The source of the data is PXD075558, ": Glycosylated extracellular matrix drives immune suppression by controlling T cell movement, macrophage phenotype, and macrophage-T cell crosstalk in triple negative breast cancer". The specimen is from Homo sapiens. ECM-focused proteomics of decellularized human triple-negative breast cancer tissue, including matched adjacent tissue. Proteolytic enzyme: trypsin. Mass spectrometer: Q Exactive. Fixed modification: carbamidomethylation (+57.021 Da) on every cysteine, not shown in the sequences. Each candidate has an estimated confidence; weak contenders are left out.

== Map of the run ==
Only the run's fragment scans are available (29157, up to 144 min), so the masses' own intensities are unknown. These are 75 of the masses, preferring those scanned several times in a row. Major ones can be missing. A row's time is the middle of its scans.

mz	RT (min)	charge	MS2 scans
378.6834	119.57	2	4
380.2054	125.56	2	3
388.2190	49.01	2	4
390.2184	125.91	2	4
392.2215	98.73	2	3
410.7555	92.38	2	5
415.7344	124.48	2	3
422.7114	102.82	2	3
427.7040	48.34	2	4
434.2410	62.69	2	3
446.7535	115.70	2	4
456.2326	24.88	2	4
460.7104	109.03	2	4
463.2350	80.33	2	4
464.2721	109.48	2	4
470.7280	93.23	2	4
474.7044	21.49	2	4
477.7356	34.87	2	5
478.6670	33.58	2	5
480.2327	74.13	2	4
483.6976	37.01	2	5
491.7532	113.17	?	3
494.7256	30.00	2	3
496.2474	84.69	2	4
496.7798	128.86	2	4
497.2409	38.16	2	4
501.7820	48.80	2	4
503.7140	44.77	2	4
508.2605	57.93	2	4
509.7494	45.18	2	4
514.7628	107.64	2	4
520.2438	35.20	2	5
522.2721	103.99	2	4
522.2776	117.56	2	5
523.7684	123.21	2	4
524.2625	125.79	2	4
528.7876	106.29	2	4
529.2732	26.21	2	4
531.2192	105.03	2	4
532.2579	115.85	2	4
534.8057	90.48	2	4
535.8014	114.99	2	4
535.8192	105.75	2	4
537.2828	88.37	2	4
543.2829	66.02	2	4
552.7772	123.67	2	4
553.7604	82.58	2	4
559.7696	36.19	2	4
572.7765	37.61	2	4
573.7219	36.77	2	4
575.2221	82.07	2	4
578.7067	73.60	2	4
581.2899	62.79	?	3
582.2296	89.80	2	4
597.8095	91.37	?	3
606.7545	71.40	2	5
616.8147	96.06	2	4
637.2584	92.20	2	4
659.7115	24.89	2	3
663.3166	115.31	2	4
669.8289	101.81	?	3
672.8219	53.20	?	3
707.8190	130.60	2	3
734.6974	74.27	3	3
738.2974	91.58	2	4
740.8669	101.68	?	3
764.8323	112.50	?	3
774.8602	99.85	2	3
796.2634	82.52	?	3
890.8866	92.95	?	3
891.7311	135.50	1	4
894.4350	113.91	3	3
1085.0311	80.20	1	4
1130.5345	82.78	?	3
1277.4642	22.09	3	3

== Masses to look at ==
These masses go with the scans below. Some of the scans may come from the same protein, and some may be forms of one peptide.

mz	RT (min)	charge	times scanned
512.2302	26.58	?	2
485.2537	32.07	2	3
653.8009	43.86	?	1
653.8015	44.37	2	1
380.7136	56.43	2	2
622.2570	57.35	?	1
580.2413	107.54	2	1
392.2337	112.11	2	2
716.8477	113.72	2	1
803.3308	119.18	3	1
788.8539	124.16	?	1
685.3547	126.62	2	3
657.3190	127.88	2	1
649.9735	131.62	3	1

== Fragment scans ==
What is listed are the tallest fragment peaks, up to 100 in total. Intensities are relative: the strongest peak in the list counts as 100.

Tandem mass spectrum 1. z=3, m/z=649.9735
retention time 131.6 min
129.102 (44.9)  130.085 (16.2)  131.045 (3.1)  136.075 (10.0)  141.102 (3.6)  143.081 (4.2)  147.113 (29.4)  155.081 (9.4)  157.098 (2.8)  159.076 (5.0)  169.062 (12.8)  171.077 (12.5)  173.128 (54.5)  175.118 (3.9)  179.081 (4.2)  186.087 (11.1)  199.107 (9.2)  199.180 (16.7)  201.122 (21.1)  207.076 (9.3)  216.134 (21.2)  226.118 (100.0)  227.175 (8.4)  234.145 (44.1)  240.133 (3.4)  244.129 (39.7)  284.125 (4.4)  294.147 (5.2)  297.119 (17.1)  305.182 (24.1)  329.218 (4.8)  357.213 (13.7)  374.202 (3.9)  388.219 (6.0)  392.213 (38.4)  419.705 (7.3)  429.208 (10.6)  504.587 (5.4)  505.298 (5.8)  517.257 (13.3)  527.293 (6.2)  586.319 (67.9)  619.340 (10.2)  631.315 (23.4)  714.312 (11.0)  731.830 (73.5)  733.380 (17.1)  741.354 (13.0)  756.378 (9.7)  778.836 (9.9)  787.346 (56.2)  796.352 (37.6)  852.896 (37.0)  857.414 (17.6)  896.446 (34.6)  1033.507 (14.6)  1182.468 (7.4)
Match: (+43.01)-SLLEGQEDHYNNLSASK (fairly confident, 90%)
Ions assigned:
147.113  y1
234.145  y2
305.182  y3
392.213  y4
505.298  y5
619.340  y6
733.380  y7
896.446  y8
1033.507  y9
517.257  y9^2+
731.830  y13^2+
796.352  y14^2+
852.896  y15^2+
131.045  b1
244.129  b2
357.213  b3
129.102  y1-18
130.085  y1-17
374.202  y4-18
787.346  y14-18^2+
226.118  b2-18
216.134  a2
329.218  a3
159.076  internal SA
173.128  internal LS-28
186.087  internal GQ
199.180  internal LL-28
201.122  internal LS
227.175  internal LL
429.208  internal NNLS
136.075  Y immonium

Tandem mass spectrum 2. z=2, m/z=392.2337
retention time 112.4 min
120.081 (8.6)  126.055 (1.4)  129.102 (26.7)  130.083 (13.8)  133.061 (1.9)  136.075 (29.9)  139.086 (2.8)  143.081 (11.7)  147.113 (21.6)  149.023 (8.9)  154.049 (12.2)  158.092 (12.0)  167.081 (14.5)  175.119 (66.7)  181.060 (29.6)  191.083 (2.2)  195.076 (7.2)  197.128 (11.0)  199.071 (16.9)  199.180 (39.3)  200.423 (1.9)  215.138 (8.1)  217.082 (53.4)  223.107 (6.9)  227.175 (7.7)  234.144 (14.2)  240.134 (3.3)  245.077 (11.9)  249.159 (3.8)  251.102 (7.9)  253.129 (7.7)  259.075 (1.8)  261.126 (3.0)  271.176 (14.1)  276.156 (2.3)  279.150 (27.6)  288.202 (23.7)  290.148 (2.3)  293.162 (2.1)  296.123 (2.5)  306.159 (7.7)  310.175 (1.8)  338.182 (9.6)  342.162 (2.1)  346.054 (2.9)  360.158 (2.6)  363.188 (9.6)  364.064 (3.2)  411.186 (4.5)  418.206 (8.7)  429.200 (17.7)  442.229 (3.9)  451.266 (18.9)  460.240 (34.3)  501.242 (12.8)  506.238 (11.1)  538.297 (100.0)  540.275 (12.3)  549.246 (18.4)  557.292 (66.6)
Match: LLPPSEK (confident, 98%)
Ions assigned:
147.113  y1
276.156  y2
363.188  y3
460.240  y4
557.292  y5
279.150  y5^2+
227.175  b2
129.102  y1-18
442.229  y4-18
199.180  a2
411.186  internal PPSE

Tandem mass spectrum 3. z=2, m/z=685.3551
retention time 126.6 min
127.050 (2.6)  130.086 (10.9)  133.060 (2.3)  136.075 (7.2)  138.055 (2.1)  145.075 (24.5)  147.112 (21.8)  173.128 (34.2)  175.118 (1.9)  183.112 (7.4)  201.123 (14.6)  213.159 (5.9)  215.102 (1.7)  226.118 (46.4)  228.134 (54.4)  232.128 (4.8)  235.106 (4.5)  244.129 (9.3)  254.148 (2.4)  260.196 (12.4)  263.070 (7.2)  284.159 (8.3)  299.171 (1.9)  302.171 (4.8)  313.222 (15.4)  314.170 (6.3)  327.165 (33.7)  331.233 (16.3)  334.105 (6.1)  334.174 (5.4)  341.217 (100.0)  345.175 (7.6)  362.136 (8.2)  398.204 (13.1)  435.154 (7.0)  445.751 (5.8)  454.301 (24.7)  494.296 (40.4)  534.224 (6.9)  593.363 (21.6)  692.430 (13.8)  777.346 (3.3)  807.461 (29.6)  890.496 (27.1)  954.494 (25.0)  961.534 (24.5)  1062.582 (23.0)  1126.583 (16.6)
Match: (+43.01)-TVTAM(+15.99)DVVYALK (fairly confident, 90%)
Ions assigned:
147.112  y1
260.196  y2
331.233  y3
494.296  y4
593.363  y5
692.430  y6
807.461  y7
954.494  y8
1126.583  y10
244.129  b2
345.175  b3
777.346  b7
130.086  y1-17
313.222  y3-18
890.496  y8-64
961.534  y9-64
1062.582  y10-64
226.118  b2-18
327.165  b3-18
398.204  b4-18
173.128  internal VT-28
183.112  internal VT-18
201.123  internal VT
215.102  internal DV
235.106  internal YA
263.070  internal M(+15.99)D
314.170  internal DVV
334.105  internal AM(+15.99)D
334.174  internal VYA
362.136  internal M(+15.99)DV
435.154  internal TAM(+15.99)D
136.075  Y immonium

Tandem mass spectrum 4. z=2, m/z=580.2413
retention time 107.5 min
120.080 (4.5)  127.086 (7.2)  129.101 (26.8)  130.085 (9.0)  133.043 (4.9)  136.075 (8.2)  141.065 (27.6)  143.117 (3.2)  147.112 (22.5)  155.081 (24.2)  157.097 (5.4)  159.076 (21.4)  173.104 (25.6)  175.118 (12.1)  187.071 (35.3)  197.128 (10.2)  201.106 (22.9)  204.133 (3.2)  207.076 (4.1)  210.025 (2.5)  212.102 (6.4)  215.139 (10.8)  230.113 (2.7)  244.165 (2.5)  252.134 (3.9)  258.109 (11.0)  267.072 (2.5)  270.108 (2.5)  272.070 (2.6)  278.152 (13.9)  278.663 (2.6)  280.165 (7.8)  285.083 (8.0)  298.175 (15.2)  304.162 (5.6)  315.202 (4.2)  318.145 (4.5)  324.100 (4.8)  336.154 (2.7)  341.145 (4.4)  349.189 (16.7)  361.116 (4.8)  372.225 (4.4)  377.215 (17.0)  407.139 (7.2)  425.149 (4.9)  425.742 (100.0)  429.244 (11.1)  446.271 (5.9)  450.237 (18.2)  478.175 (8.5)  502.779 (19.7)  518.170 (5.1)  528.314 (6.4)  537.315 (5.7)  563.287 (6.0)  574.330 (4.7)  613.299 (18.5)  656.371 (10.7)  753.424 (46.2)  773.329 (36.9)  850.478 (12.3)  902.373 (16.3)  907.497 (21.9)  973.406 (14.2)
Match: ADAECYTAMK (confident, 99%)
Ions assigned:
147.112  y1
278.152  y2
349.189  y3
450.237  y4
613.299  y5
773.329  y6
902.373  y7
973.406  y8
187.071  b2
258.109  b3
129.101  y1-18
130.085  y1-17
159.076  a2
230.113  a3
318.145  internal YTA-18
336.154  internal YTA
361.116  internal AEC
407.139  internal CYT-18
425.149  internal CYT
133.043  C(cam) immonium
136.075  Y immonium

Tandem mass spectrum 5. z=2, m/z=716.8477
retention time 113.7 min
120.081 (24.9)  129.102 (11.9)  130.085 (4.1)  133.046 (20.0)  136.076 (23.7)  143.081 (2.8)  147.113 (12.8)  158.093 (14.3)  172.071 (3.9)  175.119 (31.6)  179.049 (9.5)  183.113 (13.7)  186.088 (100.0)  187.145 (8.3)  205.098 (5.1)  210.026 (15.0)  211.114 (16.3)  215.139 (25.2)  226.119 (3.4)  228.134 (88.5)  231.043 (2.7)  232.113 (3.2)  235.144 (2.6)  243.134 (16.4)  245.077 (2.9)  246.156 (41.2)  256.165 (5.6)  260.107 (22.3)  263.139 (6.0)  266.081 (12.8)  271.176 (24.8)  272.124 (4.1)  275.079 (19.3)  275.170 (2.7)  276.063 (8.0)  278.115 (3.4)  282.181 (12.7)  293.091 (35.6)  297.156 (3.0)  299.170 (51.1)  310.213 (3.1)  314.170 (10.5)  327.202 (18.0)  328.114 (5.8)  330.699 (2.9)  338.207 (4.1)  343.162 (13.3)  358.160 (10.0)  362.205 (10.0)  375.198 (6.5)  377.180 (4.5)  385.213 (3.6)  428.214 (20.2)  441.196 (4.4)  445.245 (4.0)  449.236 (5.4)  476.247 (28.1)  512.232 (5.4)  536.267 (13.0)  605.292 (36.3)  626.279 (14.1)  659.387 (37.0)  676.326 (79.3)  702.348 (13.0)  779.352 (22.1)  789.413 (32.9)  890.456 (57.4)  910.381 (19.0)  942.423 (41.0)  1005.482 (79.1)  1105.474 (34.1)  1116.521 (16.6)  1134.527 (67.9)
Match: (+43.01)-AALEDTLAETEAR (fairly confident, 90%)
Ions assigned:
175.119  y1
246.156  y2
375.198  y3
476.247  y4
605.292  y5
676.326  y6
789.413  y7
890.456  y8
1005.482  y9
1134.527  y10
186.088  b2
299.170  b3
428.214  b4
1116.521  y10-18
626.279  b6-18
158.093  a2
271.176  a3
187.145  internal TL-28
215.139  internal TL
243.134  internal LE
245.077  internal ED
314.170  internal ALE
358.160  internal LED

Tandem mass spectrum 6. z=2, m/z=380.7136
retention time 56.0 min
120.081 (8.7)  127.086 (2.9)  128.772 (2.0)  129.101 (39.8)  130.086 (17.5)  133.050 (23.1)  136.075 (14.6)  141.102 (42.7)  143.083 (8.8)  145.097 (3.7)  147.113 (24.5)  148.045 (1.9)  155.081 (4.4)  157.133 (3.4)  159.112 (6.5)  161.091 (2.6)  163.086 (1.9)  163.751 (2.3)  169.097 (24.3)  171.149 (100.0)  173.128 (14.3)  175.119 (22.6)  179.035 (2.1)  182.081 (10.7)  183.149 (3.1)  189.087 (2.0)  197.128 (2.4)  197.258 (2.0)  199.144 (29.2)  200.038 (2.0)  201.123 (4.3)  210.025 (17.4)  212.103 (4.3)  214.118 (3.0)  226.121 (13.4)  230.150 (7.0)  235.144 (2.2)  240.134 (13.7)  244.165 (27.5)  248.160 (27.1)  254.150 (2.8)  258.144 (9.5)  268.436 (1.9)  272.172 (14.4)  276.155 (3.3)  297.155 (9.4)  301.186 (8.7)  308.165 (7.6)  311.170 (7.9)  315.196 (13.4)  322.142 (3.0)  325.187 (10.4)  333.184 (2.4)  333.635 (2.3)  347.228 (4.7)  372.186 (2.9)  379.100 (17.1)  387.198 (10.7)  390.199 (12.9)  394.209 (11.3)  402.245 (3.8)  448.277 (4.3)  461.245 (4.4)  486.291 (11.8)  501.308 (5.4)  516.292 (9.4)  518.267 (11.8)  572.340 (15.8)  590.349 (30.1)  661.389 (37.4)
Match: (+43.01)-VASALEK (tentative, 40%); else TSATVGPK (doubtful, 20%); else something else (tentative, 40%)
The fragments do not clearly separate these candidates.
Ions assigned (first sequence):
147.113  y1
276.155  y2
143.083  b1
214.118  b2
372.186  b4
129.101  y1-18
130.086  y1-17
258.144  y2-18

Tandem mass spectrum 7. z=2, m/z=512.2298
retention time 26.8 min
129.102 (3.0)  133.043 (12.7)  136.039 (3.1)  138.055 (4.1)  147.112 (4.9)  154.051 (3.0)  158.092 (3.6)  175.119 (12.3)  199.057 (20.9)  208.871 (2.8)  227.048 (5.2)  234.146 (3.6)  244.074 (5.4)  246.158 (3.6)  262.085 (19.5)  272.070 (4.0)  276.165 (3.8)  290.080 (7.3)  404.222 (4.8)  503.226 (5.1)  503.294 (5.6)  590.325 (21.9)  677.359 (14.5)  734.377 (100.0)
Match: CEGSSVQTR (confident, 99%)
Ions assigned:
175.119  y1
276.165  y2
404.222  y3
503.294  y4
590.325  y5
677.359  y6
734.377  y7
290.080  b2
158.092  y1-17
272.070  b2-18
133.043  a1
262.085  a2
503.226  precursor-18^2+

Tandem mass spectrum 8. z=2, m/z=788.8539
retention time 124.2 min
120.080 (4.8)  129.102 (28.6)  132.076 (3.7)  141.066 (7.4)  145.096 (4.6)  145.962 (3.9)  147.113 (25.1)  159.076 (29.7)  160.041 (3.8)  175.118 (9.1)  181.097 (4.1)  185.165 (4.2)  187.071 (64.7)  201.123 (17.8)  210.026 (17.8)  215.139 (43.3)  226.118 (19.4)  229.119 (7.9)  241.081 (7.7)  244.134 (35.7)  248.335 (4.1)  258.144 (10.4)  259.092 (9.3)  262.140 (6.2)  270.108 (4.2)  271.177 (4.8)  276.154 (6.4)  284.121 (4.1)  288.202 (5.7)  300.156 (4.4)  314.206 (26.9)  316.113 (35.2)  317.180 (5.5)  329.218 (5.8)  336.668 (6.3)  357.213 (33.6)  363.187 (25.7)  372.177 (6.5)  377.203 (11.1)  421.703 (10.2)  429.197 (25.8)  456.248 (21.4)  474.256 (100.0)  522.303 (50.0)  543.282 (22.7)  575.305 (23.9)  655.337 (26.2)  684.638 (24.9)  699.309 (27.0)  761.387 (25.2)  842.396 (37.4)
Match: GEELEEEWTPTEK (confident, 99%)
Ions assigned:
147.113  y1
276.154  y2
377.203  y3
474.256  y4
575.305  y5
761.387  y6
187.071  b2
316.113  b3
429.197  b4
129.102  y1-18
258.144  y2-18
456.248  y4-18
159.076  a2
300.156  internal TPT
372.177  internal EEL

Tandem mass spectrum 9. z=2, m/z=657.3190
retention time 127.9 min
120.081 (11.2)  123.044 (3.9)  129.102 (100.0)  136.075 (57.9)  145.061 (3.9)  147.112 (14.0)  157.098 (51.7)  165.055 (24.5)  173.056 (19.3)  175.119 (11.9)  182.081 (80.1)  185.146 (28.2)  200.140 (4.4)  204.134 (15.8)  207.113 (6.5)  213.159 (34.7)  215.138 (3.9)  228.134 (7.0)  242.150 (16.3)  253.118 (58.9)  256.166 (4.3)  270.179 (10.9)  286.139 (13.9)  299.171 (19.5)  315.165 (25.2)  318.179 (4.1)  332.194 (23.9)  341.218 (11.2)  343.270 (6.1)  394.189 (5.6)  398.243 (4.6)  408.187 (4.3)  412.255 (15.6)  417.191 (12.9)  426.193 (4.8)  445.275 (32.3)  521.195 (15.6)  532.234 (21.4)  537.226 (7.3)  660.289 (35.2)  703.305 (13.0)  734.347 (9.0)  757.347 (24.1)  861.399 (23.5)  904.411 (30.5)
Match: unidentified

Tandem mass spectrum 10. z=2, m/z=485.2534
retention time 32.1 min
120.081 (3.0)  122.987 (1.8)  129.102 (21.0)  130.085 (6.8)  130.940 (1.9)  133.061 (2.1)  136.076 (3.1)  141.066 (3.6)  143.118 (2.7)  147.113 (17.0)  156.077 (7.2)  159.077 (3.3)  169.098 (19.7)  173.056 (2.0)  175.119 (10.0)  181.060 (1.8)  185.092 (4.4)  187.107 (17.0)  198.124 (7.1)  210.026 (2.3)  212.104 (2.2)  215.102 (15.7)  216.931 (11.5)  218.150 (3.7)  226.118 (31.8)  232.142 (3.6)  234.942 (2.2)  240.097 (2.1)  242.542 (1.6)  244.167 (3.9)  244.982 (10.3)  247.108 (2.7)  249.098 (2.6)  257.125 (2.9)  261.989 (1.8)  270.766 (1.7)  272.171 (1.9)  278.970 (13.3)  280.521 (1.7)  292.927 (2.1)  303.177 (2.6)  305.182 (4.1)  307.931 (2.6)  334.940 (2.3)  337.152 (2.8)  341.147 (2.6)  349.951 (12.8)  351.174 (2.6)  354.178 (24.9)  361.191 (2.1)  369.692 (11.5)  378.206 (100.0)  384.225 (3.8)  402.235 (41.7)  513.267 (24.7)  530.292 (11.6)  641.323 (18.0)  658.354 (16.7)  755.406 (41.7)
Match: VDPQQPSAK (confident, 99%)
Ions assigned:
147.113  y1
218.150  y2
305.182  y3
402.235  y4
530.292  y5
658.354  y6
755.406  y7
378.206  y7^2+
215.102  b2
129.102  y1-18
130.085  y1-17
384.225  y4-18
513.267  y5-17
641.323  y6-17
369.692  y7-17^2+
187.107  a2
141.066  internal SA-18
159.077  internal SA
185.092  internal PS
198.124  internal PQ-28
226.118  internal PQ
257.125  internal QQ
341.147  internal DPQ
354.178  internal PQQ

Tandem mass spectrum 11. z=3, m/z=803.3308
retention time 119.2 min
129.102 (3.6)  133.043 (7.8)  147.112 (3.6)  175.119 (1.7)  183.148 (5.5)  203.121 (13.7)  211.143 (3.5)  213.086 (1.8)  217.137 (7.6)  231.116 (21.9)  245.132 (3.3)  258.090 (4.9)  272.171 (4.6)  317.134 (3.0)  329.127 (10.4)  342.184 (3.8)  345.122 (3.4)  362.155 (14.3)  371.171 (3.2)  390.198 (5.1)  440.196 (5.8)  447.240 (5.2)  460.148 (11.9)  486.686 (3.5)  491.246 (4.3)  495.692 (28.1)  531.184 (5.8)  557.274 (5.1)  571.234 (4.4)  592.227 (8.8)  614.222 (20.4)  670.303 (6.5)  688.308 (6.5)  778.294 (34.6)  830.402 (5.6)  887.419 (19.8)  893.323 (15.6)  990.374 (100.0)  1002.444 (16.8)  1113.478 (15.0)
Match: VSCPIMPCSN(+0.98)ATVPDGECCPR (fairly confident, 90%)
Ions assigned:
175.119  y1
272.171  y2
592.227  y4
778.294  y6
893.323  y7
990.374  y8
495.692  y8^2+
557.274  b5
688.308  b6
486.686  y8-18^2+
329.127  b3-18
670.303  b6-18
183.148  internal PI-28
211.143  internal PI
213.086  internal PD
217.137  internal IM-28
245.132  internal IM
258.090  internal CP
342.184  internal PIM
345.122  internal SCP
371.171  internal CPI
460.148  internal PCSN(+0.98)
531.184  internal PCSN(+0.98)A
133.043  C(cam) immonium

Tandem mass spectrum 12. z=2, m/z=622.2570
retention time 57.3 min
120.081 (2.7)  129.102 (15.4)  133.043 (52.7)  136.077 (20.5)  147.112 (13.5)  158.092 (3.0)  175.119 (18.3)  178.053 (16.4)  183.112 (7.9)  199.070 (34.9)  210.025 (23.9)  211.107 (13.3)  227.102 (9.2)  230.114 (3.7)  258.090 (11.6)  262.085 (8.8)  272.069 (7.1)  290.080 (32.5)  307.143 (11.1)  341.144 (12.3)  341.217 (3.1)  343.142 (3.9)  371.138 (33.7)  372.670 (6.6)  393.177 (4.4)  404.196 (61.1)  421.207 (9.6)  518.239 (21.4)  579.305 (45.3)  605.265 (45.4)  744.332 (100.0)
Match: (-17.03)-QVCEPENPCK (confident, 99%)
Ions assigned:
147.112  y1
307.143  y2
404.196  y3
518.239  y4
744.332  y6
372.670  y6^2+
211.107  b2
371.138  b3
129.102  y1-18
183.112  a2
343.142  a3
227.102  internal EP
258.090  internal PC
262.085  internal CE-28
272.069  internal CE-18
290.080  internal CE
341.144  internal PEN
133.043  C(cam) immonium

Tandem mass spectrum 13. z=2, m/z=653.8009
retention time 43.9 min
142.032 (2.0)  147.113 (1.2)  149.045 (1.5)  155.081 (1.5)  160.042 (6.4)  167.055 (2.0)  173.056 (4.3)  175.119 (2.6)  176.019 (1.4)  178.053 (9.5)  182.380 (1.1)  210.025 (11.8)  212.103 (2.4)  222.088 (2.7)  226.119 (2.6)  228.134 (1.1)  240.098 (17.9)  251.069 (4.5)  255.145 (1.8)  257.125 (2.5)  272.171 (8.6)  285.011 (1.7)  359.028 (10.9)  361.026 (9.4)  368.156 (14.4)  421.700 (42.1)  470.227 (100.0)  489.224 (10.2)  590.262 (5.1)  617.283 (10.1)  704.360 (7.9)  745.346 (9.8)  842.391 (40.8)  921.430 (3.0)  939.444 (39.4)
Match: (-17.03)-QQQPPGAQGCPR (confident, 99%)
Ions assigned:
175.119  y1
272.171  y2
489.224  y4
617.283  y5
745.346  y7
842.391  y8
421.700  y8^2+
939.444  y9
470.227  y9^2+
240.098  b2
368.156  b3
255.145  y2-17
222.088  b2-18
212.103  a2
155.081  internal PG
226.119  internal QP
257.125  internal QQ

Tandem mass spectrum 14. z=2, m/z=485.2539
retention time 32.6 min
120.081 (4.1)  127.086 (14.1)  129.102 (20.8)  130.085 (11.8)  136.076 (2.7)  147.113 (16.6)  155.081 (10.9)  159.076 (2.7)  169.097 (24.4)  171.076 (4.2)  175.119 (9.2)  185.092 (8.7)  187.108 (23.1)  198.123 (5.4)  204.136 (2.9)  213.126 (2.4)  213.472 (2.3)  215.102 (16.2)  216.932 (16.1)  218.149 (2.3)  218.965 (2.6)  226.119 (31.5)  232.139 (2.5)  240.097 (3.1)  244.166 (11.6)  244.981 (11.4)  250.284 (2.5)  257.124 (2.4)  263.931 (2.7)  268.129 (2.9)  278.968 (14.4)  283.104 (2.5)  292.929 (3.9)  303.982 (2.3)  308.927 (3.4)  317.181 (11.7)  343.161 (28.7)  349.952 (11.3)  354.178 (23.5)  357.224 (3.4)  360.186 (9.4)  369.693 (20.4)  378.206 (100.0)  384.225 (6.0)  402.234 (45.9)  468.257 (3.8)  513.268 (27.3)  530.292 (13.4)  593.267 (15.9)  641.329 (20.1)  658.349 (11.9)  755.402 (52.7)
The same precursor as scan 10. Shared peaks include scan 10's b2, y1, y2, y4, y5, y6, y7 and y7^2+.
Match: VDPQQPSAK (confident, 99%)
Ions assigned:
147.113  y1
218.149  y2
402.234  y4
530.292  y5
658.349  y6
755.402  y7
378.206  y7^2+
215.102  b2
129.102  y1-18
130.085  y1-17
384.225  y4-18
513.268  y5-17
641.329  y6-17
369.693  y7-17^2+
187.108  a2
159.076  internal SA
185.092  internal PS
198.123  internal PQ-28
226.119  internal PQ
257.124  internal QQ
354.178  internal PQQ

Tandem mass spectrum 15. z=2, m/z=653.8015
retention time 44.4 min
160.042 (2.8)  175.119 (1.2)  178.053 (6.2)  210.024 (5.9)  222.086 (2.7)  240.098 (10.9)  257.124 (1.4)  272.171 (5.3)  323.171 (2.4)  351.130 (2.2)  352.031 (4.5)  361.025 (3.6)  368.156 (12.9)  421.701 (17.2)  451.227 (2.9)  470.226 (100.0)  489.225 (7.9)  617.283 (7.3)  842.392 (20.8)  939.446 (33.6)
Same precursor as scan 13. Recurring here: scan 13's y1, y2, y4, y5, y8, y8^2+, y9 and y9^2+.
Match: (-17.03)-QQQPPGAQGCPR (confident, 99%)
Ions assigned:
175.119  y1
272.171  y2
489.225  y4
617.283  y5
842.392  y8
421.701  y8^2+
939.446  y9
470.226  y9^2+
240.098  b2
368.156  b3
222.086  b2-18
351.130  b3-17
257.124  internal QQ
323.171  internal QPP
451.227  internal QQPP

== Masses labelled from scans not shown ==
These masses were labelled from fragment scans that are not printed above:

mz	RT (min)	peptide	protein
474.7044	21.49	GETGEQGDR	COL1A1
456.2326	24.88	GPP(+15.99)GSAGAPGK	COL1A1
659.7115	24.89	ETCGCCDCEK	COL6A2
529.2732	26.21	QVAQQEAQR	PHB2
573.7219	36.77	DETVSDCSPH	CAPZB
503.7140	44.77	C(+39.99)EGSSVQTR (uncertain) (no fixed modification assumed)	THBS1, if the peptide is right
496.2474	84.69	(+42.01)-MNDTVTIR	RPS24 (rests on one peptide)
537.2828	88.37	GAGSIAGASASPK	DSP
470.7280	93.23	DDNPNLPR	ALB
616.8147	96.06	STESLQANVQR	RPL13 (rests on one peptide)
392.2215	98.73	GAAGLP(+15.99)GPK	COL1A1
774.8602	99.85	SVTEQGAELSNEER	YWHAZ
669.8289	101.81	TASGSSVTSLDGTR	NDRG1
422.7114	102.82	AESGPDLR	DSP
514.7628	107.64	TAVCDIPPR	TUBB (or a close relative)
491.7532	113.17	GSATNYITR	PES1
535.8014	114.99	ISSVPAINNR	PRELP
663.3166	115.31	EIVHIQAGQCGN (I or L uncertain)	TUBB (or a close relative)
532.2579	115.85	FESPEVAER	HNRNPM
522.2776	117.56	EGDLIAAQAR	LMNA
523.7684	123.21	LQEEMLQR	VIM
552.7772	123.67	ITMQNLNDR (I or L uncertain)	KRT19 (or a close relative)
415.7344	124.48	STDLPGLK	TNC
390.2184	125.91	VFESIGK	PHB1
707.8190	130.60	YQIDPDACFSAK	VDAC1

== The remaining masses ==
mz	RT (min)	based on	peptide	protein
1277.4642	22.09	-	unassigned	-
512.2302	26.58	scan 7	CEGSSVQTR	THBS1
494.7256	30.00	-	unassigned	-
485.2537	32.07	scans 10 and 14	VDPQQPSAK	CXorf49
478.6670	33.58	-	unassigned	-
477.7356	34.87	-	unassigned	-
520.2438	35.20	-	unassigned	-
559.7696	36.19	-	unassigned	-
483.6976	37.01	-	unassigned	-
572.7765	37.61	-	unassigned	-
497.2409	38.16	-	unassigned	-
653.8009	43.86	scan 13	(-17.03)-QQQPPGAQGCPR	CXorf49
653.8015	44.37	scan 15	(-17.03)-QQQPPGAQGCPR	CXorf49
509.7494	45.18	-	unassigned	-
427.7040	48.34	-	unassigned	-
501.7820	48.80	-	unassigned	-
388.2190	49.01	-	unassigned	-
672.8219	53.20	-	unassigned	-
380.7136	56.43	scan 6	(+43.01)-VASALEK (only a guess)	BAZ1B (or a close relative), if the peptide is right
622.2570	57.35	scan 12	(-17.03)-QVCEPENPCK	THBS2
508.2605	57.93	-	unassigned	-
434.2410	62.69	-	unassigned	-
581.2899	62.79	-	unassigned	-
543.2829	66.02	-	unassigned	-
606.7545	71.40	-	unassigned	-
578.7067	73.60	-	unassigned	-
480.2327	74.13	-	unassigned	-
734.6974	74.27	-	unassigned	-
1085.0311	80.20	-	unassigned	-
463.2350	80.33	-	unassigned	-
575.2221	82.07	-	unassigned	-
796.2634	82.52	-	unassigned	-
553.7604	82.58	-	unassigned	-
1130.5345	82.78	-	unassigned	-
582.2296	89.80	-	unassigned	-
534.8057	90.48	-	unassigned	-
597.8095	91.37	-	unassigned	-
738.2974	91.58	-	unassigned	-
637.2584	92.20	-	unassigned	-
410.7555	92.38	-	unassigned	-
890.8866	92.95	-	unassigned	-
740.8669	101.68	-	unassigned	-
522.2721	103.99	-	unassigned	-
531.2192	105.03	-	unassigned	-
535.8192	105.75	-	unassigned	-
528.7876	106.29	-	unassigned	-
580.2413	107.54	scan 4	ADAECYTAMK	ERLIN2
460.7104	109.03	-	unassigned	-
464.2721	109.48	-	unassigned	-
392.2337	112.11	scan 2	LLPPSEK	HNRNPUL2
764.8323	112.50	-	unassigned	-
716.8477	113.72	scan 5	(+43.01)-AALEDTLAETEAR	KRT19 (or a close relative)
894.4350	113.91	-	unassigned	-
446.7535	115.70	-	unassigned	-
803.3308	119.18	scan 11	VSCPIMPCSN(+0.98)ATVPDGECCPR	THBS1
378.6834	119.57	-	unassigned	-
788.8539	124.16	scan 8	GEELEEEWTPTEK	AEBP1
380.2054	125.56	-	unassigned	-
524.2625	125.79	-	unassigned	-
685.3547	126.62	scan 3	(+43.01)-TVTAM(+15.99)DVVYALK	H4C1
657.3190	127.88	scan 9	unassigned	-
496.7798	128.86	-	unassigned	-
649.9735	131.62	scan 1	(+43.01)-SLLEGQEDHYNNLSASK	KRT19 (or a close relative)
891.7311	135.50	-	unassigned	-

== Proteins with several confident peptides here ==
- Scans 1 and 5: 2 peptides of Keratin, type I cytoskeletal 19 (KRT19, P08727). These scans cover residues 318-330 and 382-398 of its 400 residues.
- Scans 7 and 11: 2 peptides of Thrombospondin-1 (THBS1, P07996). These scans cover residues 351-371 and 413-421 of its 1170 residues.
- Scans 10, 13, 14 and 15: 2 peptides of Uncharacterized protein CXorf49 (CXorf49, A8MYA2). These scans cover residues 186-194 and 475-486 of its 514 residues.